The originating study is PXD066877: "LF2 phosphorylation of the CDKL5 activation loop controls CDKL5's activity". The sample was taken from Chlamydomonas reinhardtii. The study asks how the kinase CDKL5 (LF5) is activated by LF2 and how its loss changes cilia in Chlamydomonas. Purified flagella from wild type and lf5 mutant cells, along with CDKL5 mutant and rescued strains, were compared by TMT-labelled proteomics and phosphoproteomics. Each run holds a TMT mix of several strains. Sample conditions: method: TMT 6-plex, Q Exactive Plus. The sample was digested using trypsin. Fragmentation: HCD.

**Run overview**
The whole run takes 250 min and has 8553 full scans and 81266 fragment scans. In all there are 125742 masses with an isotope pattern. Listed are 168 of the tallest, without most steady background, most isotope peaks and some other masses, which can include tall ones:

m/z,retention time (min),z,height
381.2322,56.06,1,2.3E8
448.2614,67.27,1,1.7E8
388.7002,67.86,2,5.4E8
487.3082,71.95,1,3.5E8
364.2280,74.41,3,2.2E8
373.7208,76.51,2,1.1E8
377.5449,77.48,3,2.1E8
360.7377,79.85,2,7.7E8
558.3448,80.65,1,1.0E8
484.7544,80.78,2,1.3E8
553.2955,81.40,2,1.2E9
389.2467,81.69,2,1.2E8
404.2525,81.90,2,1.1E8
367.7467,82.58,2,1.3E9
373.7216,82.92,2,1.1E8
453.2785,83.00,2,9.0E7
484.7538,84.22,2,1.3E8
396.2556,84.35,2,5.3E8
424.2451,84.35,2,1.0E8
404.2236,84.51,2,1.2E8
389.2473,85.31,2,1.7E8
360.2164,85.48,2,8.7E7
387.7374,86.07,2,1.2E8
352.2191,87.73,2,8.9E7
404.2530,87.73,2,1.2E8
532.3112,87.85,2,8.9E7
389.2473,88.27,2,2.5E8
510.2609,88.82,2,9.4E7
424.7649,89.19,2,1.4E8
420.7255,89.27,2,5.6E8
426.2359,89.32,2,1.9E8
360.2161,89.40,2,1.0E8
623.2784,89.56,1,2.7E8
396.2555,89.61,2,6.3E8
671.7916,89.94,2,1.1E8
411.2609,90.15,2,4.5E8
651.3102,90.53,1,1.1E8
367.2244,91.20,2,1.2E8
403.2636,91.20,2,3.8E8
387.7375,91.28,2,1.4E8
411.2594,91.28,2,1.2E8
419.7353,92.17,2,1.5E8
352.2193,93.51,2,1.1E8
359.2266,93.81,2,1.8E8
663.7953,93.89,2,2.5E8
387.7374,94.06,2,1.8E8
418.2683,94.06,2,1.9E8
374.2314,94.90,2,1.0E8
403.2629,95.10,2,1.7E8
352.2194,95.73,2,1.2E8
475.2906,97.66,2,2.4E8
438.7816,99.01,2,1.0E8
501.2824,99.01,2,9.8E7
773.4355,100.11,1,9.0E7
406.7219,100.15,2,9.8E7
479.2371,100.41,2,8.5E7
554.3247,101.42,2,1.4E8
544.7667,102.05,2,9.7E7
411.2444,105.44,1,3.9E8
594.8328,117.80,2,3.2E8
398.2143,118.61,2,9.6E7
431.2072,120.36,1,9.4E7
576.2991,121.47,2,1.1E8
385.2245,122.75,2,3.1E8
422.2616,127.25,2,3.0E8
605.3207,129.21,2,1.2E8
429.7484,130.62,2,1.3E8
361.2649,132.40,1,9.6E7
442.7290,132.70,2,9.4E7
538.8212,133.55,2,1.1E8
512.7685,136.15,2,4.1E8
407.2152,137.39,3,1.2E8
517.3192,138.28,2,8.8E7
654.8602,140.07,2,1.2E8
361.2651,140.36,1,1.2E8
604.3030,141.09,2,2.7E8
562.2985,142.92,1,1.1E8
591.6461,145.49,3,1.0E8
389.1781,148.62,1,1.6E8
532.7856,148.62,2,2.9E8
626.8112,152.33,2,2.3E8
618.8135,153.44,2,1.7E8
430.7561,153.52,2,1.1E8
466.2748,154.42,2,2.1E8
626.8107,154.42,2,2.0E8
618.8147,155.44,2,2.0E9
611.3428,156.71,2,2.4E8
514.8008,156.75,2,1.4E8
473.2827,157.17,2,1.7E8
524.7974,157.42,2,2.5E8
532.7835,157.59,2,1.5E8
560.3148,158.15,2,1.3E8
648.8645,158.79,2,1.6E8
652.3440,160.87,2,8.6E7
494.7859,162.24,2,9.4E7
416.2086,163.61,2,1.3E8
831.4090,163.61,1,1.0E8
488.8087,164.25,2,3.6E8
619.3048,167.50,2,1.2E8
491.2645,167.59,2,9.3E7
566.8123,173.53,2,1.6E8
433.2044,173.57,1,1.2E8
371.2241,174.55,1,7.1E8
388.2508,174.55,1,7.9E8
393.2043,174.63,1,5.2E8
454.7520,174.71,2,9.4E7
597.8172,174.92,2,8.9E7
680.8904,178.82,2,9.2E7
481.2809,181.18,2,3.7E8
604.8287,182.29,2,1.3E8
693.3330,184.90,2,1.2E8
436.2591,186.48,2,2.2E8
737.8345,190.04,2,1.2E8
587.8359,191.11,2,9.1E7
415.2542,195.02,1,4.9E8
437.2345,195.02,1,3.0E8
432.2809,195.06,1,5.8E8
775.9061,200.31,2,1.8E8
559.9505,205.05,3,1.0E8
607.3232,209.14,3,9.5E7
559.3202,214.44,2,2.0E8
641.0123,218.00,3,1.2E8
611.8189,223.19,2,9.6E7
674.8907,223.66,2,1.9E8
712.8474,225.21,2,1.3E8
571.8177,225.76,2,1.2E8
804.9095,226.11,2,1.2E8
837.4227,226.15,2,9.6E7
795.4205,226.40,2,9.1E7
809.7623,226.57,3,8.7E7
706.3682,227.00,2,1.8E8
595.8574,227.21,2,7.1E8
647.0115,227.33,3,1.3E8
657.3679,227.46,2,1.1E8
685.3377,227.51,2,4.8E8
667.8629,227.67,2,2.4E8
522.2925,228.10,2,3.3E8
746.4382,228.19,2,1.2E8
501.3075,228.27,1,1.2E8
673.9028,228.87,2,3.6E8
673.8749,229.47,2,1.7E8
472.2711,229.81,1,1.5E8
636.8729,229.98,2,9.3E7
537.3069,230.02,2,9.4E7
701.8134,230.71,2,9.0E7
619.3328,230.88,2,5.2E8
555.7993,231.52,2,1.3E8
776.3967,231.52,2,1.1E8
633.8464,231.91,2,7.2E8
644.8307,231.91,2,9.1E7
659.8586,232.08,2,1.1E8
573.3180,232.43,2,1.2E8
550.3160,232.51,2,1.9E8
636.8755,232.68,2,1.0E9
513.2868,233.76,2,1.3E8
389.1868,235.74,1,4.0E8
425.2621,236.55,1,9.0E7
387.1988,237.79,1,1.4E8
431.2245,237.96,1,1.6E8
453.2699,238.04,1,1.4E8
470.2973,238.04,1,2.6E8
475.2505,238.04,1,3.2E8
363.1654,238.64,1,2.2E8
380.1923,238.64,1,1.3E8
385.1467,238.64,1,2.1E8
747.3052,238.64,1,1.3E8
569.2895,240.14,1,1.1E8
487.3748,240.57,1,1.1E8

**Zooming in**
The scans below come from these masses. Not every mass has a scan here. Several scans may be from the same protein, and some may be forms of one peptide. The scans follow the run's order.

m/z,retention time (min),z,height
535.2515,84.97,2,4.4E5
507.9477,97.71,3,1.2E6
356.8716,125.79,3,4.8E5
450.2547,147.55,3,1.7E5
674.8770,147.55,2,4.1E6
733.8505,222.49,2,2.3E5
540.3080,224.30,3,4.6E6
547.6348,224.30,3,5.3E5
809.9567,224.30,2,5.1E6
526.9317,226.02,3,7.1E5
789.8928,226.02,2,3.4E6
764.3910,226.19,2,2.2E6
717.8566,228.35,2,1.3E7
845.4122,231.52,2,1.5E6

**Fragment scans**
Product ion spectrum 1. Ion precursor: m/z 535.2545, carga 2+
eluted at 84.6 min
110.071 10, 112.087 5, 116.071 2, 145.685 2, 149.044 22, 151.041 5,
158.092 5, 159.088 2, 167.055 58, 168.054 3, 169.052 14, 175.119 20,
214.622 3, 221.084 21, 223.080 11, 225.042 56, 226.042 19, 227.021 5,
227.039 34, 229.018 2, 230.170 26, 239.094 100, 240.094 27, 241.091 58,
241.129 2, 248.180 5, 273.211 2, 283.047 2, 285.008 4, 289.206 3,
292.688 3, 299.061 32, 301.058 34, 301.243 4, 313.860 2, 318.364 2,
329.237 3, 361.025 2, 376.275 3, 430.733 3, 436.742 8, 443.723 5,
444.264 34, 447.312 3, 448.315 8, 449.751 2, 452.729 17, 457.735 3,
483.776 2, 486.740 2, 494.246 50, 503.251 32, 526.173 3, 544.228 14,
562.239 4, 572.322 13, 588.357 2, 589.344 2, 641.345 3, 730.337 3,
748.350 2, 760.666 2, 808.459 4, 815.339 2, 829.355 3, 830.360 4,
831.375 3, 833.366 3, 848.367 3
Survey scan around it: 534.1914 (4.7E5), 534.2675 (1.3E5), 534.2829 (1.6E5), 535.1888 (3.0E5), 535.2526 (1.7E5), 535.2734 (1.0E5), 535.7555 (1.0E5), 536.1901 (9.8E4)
Likeliest peptide: unassigned

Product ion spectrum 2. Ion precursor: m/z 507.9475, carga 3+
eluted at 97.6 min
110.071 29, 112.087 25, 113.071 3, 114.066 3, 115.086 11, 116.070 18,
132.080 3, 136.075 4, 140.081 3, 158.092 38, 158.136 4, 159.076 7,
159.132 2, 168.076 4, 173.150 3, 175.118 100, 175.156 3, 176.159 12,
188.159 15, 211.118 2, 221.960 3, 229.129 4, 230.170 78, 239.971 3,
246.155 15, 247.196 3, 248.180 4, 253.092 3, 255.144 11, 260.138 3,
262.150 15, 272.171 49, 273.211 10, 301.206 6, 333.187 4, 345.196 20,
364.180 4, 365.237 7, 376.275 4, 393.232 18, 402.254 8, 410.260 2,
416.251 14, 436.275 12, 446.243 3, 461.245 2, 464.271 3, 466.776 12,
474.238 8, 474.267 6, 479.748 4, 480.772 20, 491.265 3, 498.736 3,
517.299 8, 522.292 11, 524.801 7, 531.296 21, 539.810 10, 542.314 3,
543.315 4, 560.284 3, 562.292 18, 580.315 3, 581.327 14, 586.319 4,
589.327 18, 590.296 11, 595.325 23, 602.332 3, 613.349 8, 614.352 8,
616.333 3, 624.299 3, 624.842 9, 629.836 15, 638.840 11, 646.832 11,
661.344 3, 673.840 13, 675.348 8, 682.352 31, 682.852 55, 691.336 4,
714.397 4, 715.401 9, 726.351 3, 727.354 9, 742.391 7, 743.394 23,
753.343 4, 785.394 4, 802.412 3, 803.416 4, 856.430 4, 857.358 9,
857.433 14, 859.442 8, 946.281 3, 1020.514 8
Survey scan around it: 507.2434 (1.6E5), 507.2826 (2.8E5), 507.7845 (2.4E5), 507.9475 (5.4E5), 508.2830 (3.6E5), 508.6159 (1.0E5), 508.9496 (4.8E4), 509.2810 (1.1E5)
Likeliest peptide: (tmt)-DEK(tmt)ETQSAR - high
Source protein: Tr-type G domain-containing protein (CHLRE_06g284750v5, A0A2K3DPW5)
Explained peaks:
m/z 112.087: imm R-NH3
m/z 158.092: y_1-NH3
m/z 175.118: y_1
m/z 229.129: y_2-NH3
m/z 230.170: intact tag
m/z 246.155: y_2
m/z 333.187: y_3
m/z 345.196: b_1
m/z 416.251: b_3 2+
m/z 446.243: a_2
m/z 461.245: y_4
m/z 474.238: b_2
m/z 480.772: b_4 2+
m/z 522.292: b_5-H2O 2+
m/z 524.801: y_7 2+
m/z 531.296: b_5 2+
m/z 562.292: y_5
m/z 580.315: y_8-H2O 2+
m/z 586.319: b_6-H2O 2+
m/z 595.325: b_6 2+
m/z 629.836: b_7-H2O 2+
m/z 638.840: b_7 2+
m/z 691.336: y_6

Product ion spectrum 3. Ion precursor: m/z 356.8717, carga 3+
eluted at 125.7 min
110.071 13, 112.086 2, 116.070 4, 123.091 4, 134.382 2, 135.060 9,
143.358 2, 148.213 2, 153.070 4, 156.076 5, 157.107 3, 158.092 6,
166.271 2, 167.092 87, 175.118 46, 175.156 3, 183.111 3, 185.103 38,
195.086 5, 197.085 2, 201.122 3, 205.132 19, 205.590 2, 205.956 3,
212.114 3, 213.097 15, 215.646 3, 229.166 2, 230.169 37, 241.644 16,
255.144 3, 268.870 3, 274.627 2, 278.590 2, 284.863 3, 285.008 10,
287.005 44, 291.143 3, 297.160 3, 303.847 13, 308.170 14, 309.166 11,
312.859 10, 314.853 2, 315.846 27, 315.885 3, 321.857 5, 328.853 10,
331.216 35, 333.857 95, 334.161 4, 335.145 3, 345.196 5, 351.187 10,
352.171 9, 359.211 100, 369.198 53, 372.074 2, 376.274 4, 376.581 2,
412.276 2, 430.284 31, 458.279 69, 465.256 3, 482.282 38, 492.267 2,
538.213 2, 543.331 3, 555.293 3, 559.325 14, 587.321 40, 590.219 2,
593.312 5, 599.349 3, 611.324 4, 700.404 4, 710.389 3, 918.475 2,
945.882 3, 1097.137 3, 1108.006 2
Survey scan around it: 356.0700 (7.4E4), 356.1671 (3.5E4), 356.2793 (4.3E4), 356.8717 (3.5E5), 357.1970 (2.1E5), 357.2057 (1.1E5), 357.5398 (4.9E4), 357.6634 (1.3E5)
Likeliest peptide: (tmt)-DLELHGR - medium
Source protein: Uncharacterized protein (CHLRE_16g687406v5, A0A2K3CW64), if the peptide is right
Explained peaks:
m/z 110.071: imm H
m/z 112.086: imm R-NH3
m/z 157.107: y_1-H2O
m/z 158.092: y_1-NH3
m/z 175.118: y_1
m/z 185.103: y_3 2+
m/z 230.169: intact tag
m/z 241.644: y_4 2+
m/z 297.160: y_5-H2O 2+
m/z 308.170: int. LHG
m/z 345.196: b_1
m/z 351.187: y_3-H2O
m/z 352.171: y_3-NH3
m/z 369.198: y_3
m/z 430.284: a_2
m/z 458.279: b_2
m/z 465.256: y_4-NH3
m/z 482.282: y_4
m/z 559.325: a_3
m/z 587.321: b_3
m/z 593.312: y_5-H2O
m/z 611.324: y_5
m/z 700.404: b_4

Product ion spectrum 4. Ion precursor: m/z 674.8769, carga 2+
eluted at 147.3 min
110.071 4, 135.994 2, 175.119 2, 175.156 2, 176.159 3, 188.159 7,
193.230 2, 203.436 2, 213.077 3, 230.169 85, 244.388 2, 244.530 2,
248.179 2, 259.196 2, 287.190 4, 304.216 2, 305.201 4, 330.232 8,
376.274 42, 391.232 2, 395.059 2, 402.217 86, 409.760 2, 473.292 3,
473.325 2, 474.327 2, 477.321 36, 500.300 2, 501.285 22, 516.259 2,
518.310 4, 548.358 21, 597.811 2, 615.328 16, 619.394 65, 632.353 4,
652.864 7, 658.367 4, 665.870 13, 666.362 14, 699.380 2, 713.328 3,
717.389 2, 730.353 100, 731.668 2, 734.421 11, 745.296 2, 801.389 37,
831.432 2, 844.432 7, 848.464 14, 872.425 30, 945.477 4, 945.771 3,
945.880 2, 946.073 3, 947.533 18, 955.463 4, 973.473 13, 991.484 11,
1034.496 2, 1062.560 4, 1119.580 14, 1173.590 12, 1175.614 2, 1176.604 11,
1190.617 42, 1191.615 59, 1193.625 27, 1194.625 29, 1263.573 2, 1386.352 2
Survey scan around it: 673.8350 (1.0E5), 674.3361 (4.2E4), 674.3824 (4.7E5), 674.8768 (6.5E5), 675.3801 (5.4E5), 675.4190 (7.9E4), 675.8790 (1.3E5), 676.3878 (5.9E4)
Likeliest peptide: (tmt)-GDVNDAATK(tmt) - high
Source protein: Cilia- and flagella-associated protein 36 (CHLRE_09g395250v5, A0A2K3DD80)
Explained peaks:
m/z 230.169: intact tag
m/z 259.196: a_1
m/z 287.190: b_1
m/z 376.274: y_1
m/z 402.217: b_2
m/z 473.292: a_3
m/z 477.321: y_2
m/z 501.285: b_3
m/z 548.358: y_3
m/z 615.328: b_4
m/z 619.394: y_4
m/z 665.870: precursor-H2O 2+
m/z 666.362: precursor-NH3 2+
m/z 713.328: b_5-NH3
m/z 717.389: y_5-NH3
m/z 730.353: b_5
m/z 734.421: y_5
m/z 801.389: b_6
m/z 831.432: y_6-NH3
m/z 844.432: a_7
m/z 848.464: y_6
m/z 872.425: b_7
m/z 945.477: a_8
m/z 947.533: y_7
m/z 955.463: b_8-H2O
m/z 973.473: b_8
m/z 1062.560: y_8

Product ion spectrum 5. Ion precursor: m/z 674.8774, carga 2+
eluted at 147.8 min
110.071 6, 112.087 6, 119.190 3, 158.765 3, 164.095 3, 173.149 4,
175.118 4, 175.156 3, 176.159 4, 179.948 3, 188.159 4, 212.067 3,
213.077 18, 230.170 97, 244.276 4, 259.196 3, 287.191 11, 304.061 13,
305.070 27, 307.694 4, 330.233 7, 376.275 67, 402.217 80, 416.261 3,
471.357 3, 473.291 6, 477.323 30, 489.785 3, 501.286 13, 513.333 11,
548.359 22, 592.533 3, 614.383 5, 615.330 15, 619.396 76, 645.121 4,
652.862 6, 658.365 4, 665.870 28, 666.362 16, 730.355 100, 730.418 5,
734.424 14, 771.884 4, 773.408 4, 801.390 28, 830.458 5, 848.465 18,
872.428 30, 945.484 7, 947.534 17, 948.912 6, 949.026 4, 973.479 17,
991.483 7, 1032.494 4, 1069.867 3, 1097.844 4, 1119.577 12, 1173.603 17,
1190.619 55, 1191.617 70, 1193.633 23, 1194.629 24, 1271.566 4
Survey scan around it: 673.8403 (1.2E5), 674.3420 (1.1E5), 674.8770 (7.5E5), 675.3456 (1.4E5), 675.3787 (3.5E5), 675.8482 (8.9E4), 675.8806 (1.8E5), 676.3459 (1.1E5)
The same precursor as scan 4. Recurring here: scan 4's b_8, y_1, y_2, y_3, y_4, y_5, y_6 and y_7.
Likeliest peptide: (tmt)-GDVNDAATK(tmt) - high
Source protein: Cilia- and flagella-associated protein 36 (CHLRE_09g395250v5, A0A2K3DD80)
Explained peaks:
m/z 230.170: intact tag
m/z 259.196: a_1
m/z 287.191: b_1
m/z 376.275: y_1
m/z 402.217: b_2
m/z 473.291: a_3
m/z 477.323: y_2
m/z 501.286: b_3
m/z 548.359: y_3
m/z 615.330: b_4
m/z 619.396: y_4
m/z 665.870: precursor-H2O 2+
m/z 666.362: precursor-NH3 2+
m/z 730.355: b_5
m/z 734.424: y_5
m/z 801.390: b_6
m/z 830.458: y_6-H2O
m/z 848.465: y_6
m/z 872.428: b_7
m/z 945.484: a_8
m/z 947.534: y_7
m/z 973.479: b_8

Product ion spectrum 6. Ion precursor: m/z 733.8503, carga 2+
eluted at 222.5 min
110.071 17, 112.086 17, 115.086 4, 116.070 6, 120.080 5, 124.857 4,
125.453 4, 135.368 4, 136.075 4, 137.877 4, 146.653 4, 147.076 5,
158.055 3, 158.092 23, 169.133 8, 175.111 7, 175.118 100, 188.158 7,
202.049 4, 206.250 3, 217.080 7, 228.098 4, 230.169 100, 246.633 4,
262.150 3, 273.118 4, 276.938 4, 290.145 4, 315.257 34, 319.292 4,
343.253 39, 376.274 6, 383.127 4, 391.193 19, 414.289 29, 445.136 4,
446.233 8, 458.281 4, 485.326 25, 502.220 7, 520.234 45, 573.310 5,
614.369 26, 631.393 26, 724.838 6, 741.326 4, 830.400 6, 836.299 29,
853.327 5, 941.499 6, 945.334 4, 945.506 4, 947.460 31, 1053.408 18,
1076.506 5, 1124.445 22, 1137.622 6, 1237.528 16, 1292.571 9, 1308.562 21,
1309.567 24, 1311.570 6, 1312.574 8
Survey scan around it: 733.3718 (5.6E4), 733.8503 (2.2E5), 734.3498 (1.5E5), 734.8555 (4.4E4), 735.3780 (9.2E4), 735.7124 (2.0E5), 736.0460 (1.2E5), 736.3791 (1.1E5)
Likeliest peptide: (tmt)-LAAEW(diox)DETDR - fairly high
Source protein: Cilia- and flagella-associated protein 36 (CHLRE_09g395250v5, A0A2K3DD80)
Explained peaks:
m/z 112.086: imm R-NH3
m/z 158.092: y_1-NH3
m/z 175.118: y_1
m/z 217.080: int. TD
m/z 230.169: intact tag
m/z 273.118: y_2-NH3
m/z 290.145: y_2
m/z 315.257: a_1
m/z 343.253: b_1
m/z 391.193: y_3
m/z 414.289: b_2
m/z 485.326: b_3
m/z 502.220: y_4-H2O
m/z 520.234: y_4
m/z 614.369: b_4
m/z 724.838: precursor-H2O 2+
m/z 836.299: y_6-NH3
m/z 853.327: y_6
m/z 947.460: b_6
m/z 1053.408: y_8
m/z 1076.506: b_7
m/z 1124.445: y_9
m/z 1292.571: b_9

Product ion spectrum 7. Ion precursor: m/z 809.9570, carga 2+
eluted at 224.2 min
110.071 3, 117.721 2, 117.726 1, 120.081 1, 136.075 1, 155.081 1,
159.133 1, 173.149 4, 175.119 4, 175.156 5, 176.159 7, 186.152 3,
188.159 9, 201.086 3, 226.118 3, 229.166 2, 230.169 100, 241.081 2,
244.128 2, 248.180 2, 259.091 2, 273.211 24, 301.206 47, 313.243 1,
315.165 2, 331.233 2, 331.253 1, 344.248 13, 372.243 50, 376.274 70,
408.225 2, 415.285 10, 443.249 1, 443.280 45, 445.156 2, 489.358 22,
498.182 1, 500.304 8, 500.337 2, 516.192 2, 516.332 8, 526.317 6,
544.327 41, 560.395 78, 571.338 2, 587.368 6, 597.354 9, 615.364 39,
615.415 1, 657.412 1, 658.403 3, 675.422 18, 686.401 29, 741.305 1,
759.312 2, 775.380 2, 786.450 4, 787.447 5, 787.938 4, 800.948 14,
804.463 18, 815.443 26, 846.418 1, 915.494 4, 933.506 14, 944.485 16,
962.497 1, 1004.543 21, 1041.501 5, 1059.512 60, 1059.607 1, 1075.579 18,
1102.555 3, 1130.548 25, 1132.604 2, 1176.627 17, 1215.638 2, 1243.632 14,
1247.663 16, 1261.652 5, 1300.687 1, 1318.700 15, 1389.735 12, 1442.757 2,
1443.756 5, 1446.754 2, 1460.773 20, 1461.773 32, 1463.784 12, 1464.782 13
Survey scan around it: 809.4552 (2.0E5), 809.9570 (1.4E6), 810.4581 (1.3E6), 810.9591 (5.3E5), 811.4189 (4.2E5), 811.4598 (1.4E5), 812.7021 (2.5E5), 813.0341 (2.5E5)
Likeliest peptide: (tmt)-AAATAAEEDALK(tmt) - high
Source protein: Cilia- and flagella-associated protein 36 (CHLRE_09g395250v5, A0A2K3DD80)
Explained peaks:
m/z 201.086: int. AE
m/z 226.118: int. AAT-H2O
m/z 230.169: intact tag
m/z 241.081: int. EE-H2O
m/z 244.128: int. AAT
m/z 259.091: int. EE
m/z 273.211: a_1
m/z 301.206: b_1
m/z 315.165: int. AATA
m/z 344.248: a_2
m/z 372.243: b_2
m/z 376.274: y_1
m/z 415.285: a_3
m/z 443.280: b_3
m/z 445.156: int. AEED
m/z 489.358: y_2
m/z 516.332: a_4
m/z 526.317: b_4-H2O
m/z 544.327: b_4
m/z 560.395: y_3
m/z 587.368: a_5
m/z 597.354: b_5-H2O
m/z 615.364: b_5
m/z 657.412: y_4-H2O
m/z 658.403: a_6
m/z 675.422: y_4
m/z 686.401: b_6
m/z 786.450: y_5-H2O
m/z 787.447: a_7
m/z 800.948: precursor-H2O 2+
m/z 804.463: y_5
m/z 815.443: b_7
m/z 915.494: y_6-H2O
m/z 933.506: y_6
m/z 944.485: b_8
m/z 1004.543: y_7
m/z 1041.501: b_9-H2O
m/z 1059.512: b_9
m/z 1075.579: y_8
m/z 1102.555: a_10
m/z 1130.548: b_10
m/z 1176.627: y_9
m/z 1215.638: a_11
m/z 1243.632: b_11
m/z 1247.663: y_10
m/z 1300.687: y_11-H2O
m/z 1318.700: y_11

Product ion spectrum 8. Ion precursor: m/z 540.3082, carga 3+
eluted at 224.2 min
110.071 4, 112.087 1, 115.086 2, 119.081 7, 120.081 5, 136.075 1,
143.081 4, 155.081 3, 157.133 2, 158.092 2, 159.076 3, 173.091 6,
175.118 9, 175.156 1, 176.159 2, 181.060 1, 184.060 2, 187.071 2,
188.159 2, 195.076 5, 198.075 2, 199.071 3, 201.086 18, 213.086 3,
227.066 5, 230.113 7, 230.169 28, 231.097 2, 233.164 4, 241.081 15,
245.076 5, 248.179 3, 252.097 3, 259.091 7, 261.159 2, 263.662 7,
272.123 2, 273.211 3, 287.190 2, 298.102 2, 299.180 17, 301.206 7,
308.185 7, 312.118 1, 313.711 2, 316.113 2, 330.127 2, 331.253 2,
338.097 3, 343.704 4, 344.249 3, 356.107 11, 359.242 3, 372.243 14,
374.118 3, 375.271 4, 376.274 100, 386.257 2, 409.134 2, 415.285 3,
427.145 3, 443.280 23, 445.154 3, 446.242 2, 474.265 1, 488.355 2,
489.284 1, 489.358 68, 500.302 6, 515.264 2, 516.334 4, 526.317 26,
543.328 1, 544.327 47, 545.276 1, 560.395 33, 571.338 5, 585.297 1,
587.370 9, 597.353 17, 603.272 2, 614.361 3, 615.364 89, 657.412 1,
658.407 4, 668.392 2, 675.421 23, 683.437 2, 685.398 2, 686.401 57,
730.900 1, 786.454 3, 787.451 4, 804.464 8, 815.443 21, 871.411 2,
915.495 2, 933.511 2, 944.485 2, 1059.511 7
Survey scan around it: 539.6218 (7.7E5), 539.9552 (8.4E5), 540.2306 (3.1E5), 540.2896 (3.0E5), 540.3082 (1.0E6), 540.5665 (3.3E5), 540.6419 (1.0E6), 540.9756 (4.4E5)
The same neutral mass as scan 7, at another charge and at about the same time. The peaks in common include that scan's b_8, b_9, y_1, y_2, y_3, y_4, y_5 and y_6.
Likeliest peptide: (tmt)-AAATAAEEDALK(tmt) - high
Source protein: Cilia- and flagella-associated protein 36 (CHLRE_09g395250v5, A0A2K3DD80)
Explained peaks:
m/z 115.086: int. AA-CO
m/z 143.081: int. AA
m/z 155.081: int. AT-H2O
m/z 159.076: int. DA-CO
m/z 173.091: int. AT
m/z 187.071: int. DA
m/z 201.086: int. AE
m/z 227.066: int. ED-H2O
m/z 230.169: intact tag
m/z 231.097: int. EE-CO
m/z 241.081: int. EE-H2O
m/z 245.076: int. ED
m/z 259.091: int. EE
m/z 272.123: int. AAE
m/z 273.211: a_1
m/z 298.102: int. EDA-H2O
m/z 301.206: b_1
m/z 312.118: int. AEE-H2O
m/z 316.113: int. EDA
m/z 330.127: int. AEE
m/z 344.249: a_2
m/z 356.107: int. EED-H2O
m/z 372.243: b_2
m/z 374.118: int. EED
m/z 376.274: y_1
m/z 415.285: a_3
m/z 443.280: b_3
m/z 445.154: int. AEED
m/z 489.358: y_2
m/z 516.334: a_4
m/z 526.317: b_4-H2O
m/z 544.327: b_4
m/z 560.395: y_3
m/z 587.370: a_5
m/z 597.353: b_5-H2O
m/z 615.364: b_5
m/z 657.412: y_4-H2O
m/z 658.407: a_6
m/z 668.392: b_6-H2O
m/z 675.421: y_4
m/z 686.401: b_6
m/z 786.454: y_5-H2O
m/z 787.451: a_7
m/z 804.464: y_5
m/z 815.443: b_7
m/z 915.495: y_6-H2O
m/z 933.511: y_6
m/z 944.485: b_8
m/z 1059.511: b_9

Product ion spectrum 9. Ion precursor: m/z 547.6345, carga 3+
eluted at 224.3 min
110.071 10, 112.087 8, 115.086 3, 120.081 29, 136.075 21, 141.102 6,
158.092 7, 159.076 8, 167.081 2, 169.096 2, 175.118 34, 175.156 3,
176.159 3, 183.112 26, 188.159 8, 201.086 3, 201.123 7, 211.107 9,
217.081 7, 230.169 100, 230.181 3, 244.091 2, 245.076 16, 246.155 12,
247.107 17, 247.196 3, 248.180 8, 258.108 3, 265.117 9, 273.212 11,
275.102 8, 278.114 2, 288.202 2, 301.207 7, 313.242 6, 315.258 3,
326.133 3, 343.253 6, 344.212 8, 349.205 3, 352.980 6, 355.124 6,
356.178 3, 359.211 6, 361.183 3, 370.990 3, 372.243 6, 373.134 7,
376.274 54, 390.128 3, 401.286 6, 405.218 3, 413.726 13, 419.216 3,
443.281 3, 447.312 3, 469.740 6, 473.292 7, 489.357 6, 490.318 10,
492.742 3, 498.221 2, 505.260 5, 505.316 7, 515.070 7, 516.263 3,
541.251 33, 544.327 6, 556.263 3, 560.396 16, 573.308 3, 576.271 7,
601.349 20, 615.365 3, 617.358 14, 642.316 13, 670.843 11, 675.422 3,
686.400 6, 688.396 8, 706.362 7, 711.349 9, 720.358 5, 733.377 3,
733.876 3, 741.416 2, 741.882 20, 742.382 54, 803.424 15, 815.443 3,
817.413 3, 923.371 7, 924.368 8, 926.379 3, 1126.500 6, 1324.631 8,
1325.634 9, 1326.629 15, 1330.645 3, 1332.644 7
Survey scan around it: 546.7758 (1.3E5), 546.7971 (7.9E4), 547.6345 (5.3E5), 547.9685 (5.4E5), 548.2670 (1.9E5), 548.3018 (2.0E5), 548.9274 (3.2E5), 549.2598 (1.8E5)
Relative to scan 8, this peptide measures about 21.98 Da heavier. Recurring here: that scan's b_4, b_5, b_6, b_7, y_1, y_2, y_3 and y_4.
Likeliest peptide: (tmt)-AAATAAEEDALK(tmt) with a sodium ion in place of a proton (+21.982 Da); the site is not settled - fairly high
Source protein: Cilia- and flagella-associated protein 36 (CHLRE_09g395250v5, A0A2K3DD80)
Explained peaks:
m/z 230.169: intact tag
m/z 273.212: a_1
m/z 301.207: b_1
m/z 372.243: b_2
m/z 376.274: y_1
m/z 413.726: y_5 2+
m/z 443.281: b_3
m/z 489.357: y_2
m/z 544.327: b_4
m/z 560.396: y_3
m/z 615.365: b_5
m/z 670.843: y_11 2+
m/z 675.422: y_4
m/z 686.400: b_6
m/z 815.443: b_7

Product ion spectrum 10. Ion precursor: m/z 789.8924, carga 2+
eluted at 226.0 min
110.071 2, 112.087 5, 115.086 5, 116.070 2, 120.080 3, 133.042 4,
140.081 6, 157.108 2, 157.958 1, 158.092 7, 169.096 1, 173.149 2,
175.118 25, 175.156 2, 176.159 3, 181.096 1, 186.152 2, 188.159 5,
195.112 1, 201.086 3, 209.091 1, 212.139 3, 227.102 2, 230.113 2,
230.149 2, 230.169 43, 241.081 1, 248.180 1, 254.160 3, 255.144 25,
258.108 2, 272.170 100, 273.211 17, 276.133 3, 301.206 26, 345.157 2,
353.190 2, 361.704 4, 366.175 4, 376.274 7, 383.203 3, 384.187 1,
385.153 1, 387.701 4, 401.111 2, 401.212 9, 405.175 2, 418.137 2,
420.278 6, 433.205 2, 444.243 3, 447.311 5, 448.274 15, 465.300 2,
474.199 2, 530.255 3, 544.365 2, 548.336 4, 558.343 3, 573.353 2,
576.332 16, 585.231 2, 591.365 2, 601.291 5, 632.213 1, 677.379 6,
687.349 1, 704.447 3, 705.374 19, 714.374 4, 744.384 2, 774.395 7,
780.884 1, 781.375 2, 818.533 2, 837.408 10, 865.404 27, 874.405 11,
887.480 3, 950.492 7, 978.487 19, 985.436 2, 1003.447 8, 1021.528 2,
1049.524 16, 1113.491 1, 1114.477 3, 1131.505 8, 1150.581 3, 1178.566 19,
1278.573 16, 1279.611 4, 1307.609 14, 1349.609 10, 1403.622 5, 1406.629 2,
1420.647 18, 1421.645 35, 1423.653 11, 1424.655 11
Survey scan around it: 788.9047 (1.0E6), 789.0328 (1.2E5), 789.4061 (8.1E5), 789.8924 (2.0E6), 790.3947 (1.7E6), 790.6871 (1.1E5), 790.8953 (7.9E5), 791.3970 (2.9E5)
Likeliest peptide: (tmt)-AFQEC(cam)LAEEPR - high
Source protein: Tr-type G domain-containing protein (CHLRE_06g284750v5, A0A2K3DPW5)
Explained peaks:
m/z 112.087: imm R-NH3
m/z 120.080: imm F
m/z 133.042: imm C(cam)
m/z 157.108: y_1-H2O
m/z 158.092: y_1-NH3
m/z 175.118: y_1
m/z 201.086: int. AE
m/z 209.091: int. EP-H2O
m/z 227.102: int. EP
m/z 230.113: int. QE-CO
m/z 230.169: intact tag
m/z 254.160: y_2-H2O
m/z 255.144: y_2-NH3
m/z 258.108: int. QE
m/z 272.170: y_2
m/z 273.211: a_1
m/z 276.133: int. FQ
m/z 301.206: b_1
m/z 345.157: int. C(cam)LA
m/z 383.203: y_3-H2O
m/z 384.187: y_3-NH3
m/z 401.212: y_3
m/z 405.175: int. FQE
m/z 418.137: int. QEC(cam)
m/z 420.278: a_2
m/z 448.274: b_2
m/z 474.199: int. EC(cam)LA
m/z 530.255: y_4
m/z 548.336: a_3
m/z 576.332: b_3
m/z 601.291: y_5
m/z 677.379: a_4
m/z 705.374: b_4
m/z 714.374: y_6
m/z 780.884: precursor-H2O 2+
m/z 781.375: precursor-NH3 2+
m/z 837.408: a_5
m/z 865.404: b_5
m/z 874.405: y_7
m/z 950.492: a_6
m/z 978.487: b_6
m/z 985.436: y_8-H2O
m/z 1003.447: y_8
m/z 1021.528: a_7
m/z 1049.524: b_7
m/z 1113.491: y_9-H2O
m/z 1114.477: y_9-NH3
m/z 1131.505: y_9
m/z 1178.566: b_8
m/z 1278.573: y_10
m/z 1279.611: a_9
m/z 1307.609: b_9

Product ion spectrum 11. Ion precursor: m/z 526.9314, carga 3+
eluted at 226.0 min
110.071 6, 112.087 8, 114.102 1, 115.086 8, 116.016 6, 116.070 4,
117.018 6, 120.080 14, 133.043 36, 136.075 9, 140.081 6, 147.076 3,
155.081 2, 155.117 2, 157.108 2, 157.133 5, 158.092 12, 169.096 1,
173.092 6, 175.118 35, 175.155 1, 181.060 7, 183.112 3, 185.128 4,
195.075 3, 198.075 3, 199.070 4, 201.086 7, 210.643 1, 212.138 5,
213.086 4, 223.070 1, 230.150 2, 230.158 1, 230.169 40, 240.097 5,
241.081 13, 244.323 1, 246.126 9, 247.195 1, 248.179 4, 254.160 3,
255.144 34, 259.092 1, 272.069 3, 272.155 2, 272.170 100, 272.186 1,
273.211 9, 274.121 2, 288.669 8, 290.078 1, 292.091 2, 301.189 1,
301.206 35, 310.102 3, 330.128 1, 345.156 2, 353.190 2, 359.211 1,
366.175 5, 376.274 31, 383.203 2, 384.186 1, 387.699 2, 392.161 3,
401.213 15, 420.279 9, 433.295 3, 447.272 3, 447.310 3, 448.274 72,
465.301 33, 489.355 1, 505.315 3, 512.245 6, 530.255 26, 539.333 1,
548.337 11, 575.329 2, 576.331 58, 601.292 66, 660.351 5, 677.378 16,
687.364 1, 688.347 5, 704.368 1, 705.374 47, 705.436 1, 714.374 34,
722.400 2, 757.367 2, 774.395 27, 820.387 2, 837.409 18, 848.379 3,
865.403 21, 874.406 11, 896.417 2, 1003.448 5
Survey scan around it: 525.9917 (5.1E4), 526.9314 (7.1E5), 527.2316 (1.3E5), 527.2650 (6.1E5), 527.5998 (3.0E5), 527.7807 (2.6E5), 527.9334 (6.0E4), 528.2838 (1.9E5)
The same neutral mass as scan 10, in a different charge state and at about the same time. The peaks in common include scan 10's y_1, y_2, y_3, y_4, y_5, y_6, y_7 and y_8.
Likeliest peptide: (tmt)-AFQEC(cam)LAEEPR - high
Source protein: Tr-type G domain-containing protein (CHLRE_06g284750v5, A0A2K3DPW5)
Explained peaks:
m/z 112.087: imm R-NH3
m/z 120.080: imm F
m/z 133.043: imm C(cam)
m/z 157.108: y_1-H2O
m/z 157.133: int. LA-CO
m/z 158.092: y_1-NH3
m/z 173.092: int. AE-CO
m/z 175.118: y_1
m/z 185.128: int. LA
m/z 201.086: int. AE
m/z 230.169: intact tag
m/z 241.081: int. EE-H2O
m/z 246.126: int. C(cam)L-CO
m/z 254.160: y_2-H2O
m/z 255.144: y_2-NH3
m/z 259.092: int. EE
m/z 272.069: int. EC(cam)-H2O
m/z 272.170: y_2
m/z 273.211: a_1
m/z 274.121: int. C(cam)L
m/z 290.078: int. EC(cam)
m/z 301.206: b_1
m/z 330.128: int. AEE
m/z 345.156: int. C(cam)LA
m/z 383.203: y_3-H2O
m/z 384.186: y_3-NH3
m/z 401.213: y_3
m/z 420.279: a_2
m/z 448.274: b_2
m/z 512.245: y_4-H2O
m/z 530.255: y_4
m/z 548.337: a_3
m/z 576.331: b_3
m/z 601.292: y_5
m/z 677.378: a_4
m/z 687.364: b_4-H2O
m/z 688.347: b_4-NH3
m/z 705.374: b_4
m/z 714.374: y_6
m/z 837.409: a_5
m/z 848.379: b_5-NH3
m/z 865.403: b_5
m/z 874.406: y_7
m/z 1003.448: y_8

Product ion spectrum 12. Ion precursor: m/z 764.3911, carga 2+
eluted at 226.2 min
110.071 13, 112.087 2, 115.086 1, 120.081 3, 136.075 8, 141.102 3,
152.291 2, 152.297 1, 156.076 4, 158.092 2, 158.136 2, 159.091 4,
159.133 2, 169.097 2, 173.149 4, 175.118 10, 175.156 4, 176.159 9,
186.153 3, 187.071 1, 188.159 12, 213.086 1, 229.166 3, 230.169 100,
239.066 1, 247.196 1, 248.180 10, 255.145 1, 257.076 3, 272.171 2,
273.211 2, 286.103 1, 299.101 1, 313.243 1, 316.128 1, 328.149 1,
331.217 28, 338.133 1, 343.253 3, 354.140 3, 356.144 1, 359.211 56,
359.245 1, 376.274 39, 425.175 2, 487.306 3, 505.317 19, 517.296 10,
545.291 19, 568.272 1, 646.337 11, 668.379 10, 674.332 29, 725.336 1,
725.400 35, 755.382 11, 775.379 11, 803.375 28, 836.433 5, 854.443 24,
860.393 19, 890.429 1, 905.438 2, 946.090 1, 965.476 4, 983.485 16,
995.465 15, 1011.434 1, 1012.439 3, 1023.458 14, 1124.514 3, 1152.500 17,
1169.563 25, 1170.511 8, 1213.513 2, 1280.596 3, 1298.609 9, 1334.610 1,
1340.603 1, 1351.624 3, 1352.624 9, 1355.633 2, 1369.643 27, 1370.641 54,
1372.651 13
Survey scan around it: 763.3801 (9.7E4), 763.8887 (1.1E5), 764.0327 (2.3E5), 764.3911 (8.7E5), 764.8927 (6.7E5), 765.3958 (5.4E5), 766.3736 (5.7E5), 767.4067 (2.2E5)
Likeliest peptide: (tmt)-EWEEGYEK(tmt) - high
Source protein: V-type proton ATPase subunit C (CHLRE_06g250250v5, A8HYU2)
Explained peaks:
m/z 136.075: imm Y
m/z 159.091: imm W
m/z 187.071: int. EG
m/z 230.169: intact tag
m/z 316.128: int. WE
m/z 331.217: a_1
m/z 359.211: b_1
m/z 359.245: y_1-NH3
m/z 376.274: y_1
m/z 487.306: y_2-H2O
m/z 505.317: y_2
m/z 517.296: a_2
m/z 545.291: b_2
m/z 646.337: a_3
m/z 668.379: y_3
m/z 674.332: b_3
m/z 725.400: y_4
m/z 755.382: precursor-H2O 2+
m/z 775.379: a_4
m/z 803.375: b_4
m/z 836.433: y_5-H2O
m/z 854.443: y_5
m/z 860.393: b_5
m/z 965.476: y_6-H2O
m/z 983.485: y_6
m/z 995.465: a_6
m/z 1023.458: b_6
m/z 1152.500: b_7
m/z 1169.563: y_7

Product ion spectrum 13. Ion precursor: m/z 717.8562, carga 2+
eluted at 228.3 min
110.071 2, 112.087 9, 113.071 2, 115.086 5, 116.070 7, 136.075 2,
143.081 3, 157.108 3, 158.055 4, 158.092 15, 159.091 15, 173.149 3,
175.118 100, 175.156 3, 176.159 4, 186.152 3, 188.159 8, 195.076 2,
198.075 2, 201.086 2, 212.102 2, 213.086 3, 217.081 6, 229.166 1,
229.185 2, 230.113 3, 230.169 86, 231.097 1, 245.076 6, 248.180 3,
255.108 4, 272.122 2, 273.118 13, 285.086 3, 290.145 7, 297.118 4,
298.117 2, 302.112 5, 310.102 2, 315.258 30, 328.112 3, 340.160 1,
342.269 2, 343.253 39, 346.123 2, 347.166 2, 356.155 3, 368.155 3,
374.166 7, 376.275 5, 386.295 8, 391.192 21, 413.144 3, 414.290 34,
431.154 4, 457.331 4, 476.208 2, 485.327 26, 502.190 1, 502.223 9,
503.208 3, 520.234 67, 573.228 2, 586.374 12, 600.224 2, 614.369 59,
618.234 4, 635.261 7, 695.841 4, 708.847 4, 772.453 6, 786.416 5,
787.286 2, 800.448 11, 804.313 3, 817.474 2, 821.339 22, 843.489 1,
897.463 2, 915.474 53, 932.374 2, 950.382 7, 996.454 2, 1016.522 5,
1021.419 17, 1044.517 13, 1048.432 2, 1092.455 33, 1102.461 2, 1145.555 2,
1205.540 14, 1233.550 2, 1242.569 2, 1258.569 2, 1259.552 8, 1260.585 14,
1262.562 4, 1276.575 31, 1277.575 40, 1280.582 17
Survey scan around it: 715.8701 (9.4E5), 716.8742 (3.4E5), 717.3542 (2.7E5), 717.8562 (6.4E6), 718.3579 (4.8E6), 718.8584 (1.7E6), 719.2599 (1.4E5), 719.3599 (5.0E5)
Against scan 6, the neutral mass is about 31.99 Da lighter. Recurring here: scan 6's b_1, b_2, b_3, b_4, y_1, y_2, y_3 and y_4. Moved by the same mass: that scan's b_6 to 915.474, b_7 to 1044.517, b_9 to 1260.585, y_6 to 821.339, y_8 to 1021.419.
Likeliest peptide: (tmt)-LAAEWDETDR - high
Source protein: Cilia- and flagella-associated protein 36 (CHLRE_09g395250v5, A0A2K3DD80)
Explained peaks:
m/z 112.087: imm R-NH3
m/z 115.086: int. AA-CO
m/z 143.081: int. AA
m/z 157.108: y_1-H2O
m/z 158.092: y_1-NH3
m/z 159.091: imm W
m/z 175.118: y_1
m/z 201.086: int. AE
m/z 213.086: int. ET-H2O
m/z 217.081: int. TD
m/z 230.169: intact tag
m/z 231.097: int. ET
m/z 245.076: int. DE
m/z 272.122: int. AAE
m/z 273.118: y_2-NH3
m/z 290.145: y_2
m/z 302.112: int. WD
m/z 315.258: a_1
m/z 328.112: int. DET-H2O
m/z 343.253: b_1
m/z 346.123: int. DET
m/z 374.166: y_3-NH3
m/z 386.295: a_2
m/z 391.192: y_3
m/z 413.144: int. EWD-H2O
m/z 414.290: b_2
m/z 431.154: int. EWD
m/z 457.331: a_3
m/z 485.327: b_3
m/z 502.190: int. AEWD
m/z 502.223: y_4-H2O
m/z 503.208: y_4-NH3
m/z 520.234: y_4
m/z 586.374: a_4
m/z 614.369: b_4
m/z 618.234: y_5-NH3
m/z 635.261: y_5
m/z 708.847: precursor-H2O 2+
m/z 772.453: a_5
m/z 800.448: b_5
m/z 804.313: y_6-NH3
m/z 821.339: y_6
m/z 897.463: b_6-H2O
m/z 915.474: b_6
m/z 932.374: y_7-H2O
m/z 950.382: y_7
m/z 1016.522: a_7
m/z 1021.419: y_8
m/z 1044.517: b_7
m/z 1092.455: y_9
m/z 1145.555: b_8
m/z 1242.569: b_9-H2O
m/z 1260.585: b_9

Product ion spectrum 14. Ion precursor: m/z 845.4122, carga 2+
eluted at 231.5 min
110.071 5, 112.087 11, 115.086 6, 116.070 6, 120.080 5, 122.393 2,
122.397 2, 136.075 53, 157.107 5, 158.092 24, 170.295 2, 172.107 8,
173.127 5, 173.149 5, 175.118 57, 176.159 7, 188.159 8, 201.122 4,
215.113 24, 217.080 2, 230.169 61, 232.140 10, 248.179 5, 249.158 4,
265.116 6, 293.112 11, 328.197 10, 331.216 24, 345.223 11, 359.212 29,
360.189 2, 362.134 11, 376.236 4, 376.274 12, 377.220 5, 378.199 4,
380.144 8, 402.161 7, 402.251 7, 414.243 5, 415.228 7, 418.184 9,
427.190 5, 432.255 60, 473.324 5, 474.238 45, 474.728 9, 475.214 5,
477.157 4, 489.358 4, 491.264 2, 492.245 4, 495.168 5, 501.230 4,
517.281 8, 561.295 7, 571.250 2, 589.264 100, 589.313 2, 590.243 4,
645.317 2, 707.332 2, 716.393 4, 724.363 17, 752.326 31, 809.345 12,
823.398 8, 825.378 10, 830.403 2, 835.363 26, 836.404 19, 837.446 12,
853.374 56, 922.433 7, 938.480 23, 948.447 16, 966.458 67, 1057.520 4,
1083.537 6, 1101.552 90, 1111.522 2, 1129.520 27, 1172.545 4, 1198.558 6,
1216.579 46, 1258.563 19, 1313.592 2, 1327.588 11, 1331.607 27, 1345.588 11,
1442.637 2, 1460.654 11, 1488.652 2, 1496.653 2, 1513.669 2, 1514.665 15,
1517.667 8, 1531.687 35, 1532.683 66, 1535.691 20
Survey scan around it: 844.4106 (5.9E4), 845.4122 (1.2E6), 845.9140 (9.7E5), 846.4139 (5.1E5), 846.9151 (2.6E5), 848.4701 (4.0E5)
Likeliest peptide: (tmt)-EDDYTLYESLGR - high
Source protein: UspA domain-containing protein (CHLRE_10g466800v5, A0A2K3DCA8)
Explained peaks:
m/z 112.087: imm R-NH3
m/z 136.075: imm Y
m/z 157.107: y_1-H2O
m/z 158.092: y_1-NH3
m/z 173.127: int. SL-CO
m/z 175.118: y_1
m/z 201.122: int. SL
m/z 215.113: y_2-NH3
m/z 217.080: int. ES
m/z 230.169: intact tag
m/z 232.140: y_2
m/z 265.116: int. YT
m/z 293.112: int. YE
m/z 328.197: y_3-NH3
m/z 331.216: a_1
m/z 345.223: y_3
m/z 359.212: b_1
m/z 360.189: int. YTL-H2O
m/z 362.134: int. DYT-H2O
m/z 378.199: int. YTL
m/z 380.144: int. DYT
m/z 414.243: y_4-H2O
m/z 415.228: y_4-NH3
m/z 432.255: y_4
m/z 474.238: b_2
m/z 495.168: int. DDYT
m/z 561.295: y_5
m/z 571.250: b_3-H2O
m/z 589.264: b_3
m/z 707.332: y_6-NH3
m/z 724.363: y_6
m/z 752.326: b_4
m/z 825.378: a_5
m/z 835.363: b_5-H2O
m/z 836.404: precursor-H2O 2+
m/z 837.446: y_7
m/z 853.374: b_5
m/z 948.447: b_6-H2O
m/z 966.458: b_6
m/z 1083.537: y_9-H2O
m/z 1101.552: y_9
m/z 1129.520: b_7
m/z 1216.579: y_10
m/z 1258.563: b_8
m/z 1313.592: y_11-H2O
m/z 1327.588: b_9-H2O
m/z 1331.607: y_11
m/z 1345.588: b_9

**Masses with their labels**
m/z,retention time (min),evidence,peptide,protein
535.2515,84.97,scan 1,no label,-
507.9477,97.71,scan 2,(tmt)-DEK(tmt)ETQSAR,Tr-type G domain-containing protein (A0A2K3DPW5)
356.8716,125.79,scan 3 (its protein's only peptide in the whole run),(tmt)-DLELHGR (uncertain),"Uncharacterized protein (A0A2K3CW64), if the peptide is right (rests on one peptide)"
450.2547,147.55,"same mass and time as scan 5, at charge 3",(tmt)-GDVNDAATK(tmt),Cilia- and flagella-associated protein 36 (A0A2K3DD80)
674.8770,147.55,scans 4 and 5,(tmt)-GDVNDAATK(tmt),Cilia- and flagella-associated protein 36 (A0A2K3DD80)
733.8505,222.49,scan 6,(tmt)-LAAEW(diox)DETDR,Cilia- and flagella-associated protein 36 (A0A2K3DD80)
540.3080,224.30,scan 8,(tmt)-AAATAAEEDALK(tmt),Cilia- and flagella-associated protein 36 (A0A2K3DD80)
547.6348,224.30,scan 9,"(tmt)-AAATAAEEDALK(tmt), carrying a sodium ion in place of a proton (+21.982 Da) at an undetermined site",Cilia- and flagella-associated protein 36 (A0A2K3DD80)
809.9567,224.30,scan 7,(tmt)-AAATAAEEDALK(tmt),Cilia- and flagella-associated protein 36 (A0A2K3DD80)
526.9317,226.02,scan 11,(tmt)-AFQEC(cam)LAEEPR,Tr-type G domain-containing protein (A0A2K3DPW5)
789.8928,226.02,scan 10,(tmt)-AFQEC(cam)LAEEPR,Tr-type G domain-containing protein (A0A2K3DPW5)
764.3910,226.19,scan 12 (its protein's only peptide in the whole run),(tmt)-EWEEGYEK(tmt),V-type proton ATPase subunit C (A8HYU2) (rests on one peptide)
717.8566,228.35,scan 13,(tmt)-LAAEWDETDR,Cilia- and flagella-associated protein 36 (A0A2K3DD80)
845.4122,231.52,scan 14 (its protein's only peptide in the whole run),(tmt)-EDDYTLYESLGR,UspA domain-containing protein (A0A2K3DCA8) (rests on one peptide)

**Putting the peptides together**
- Scans 2, 10 and 11: 2 peptides of Tr-type G domain-containing protein (CHLRE_06g284750v5, A0A2K3DPW5). These scans cover residues 131-141 and 424-432 of its 574 residues.
- Scans 4, 5, 6, 7, 8, 9 and 13: 3 peptides of Cilia- and flagella-associated protein 36 (CHLRE_09g395250v5, A0A2K3DD80). These scans cover residues 132-143, 152-161 and 409-417 of its 485 residues.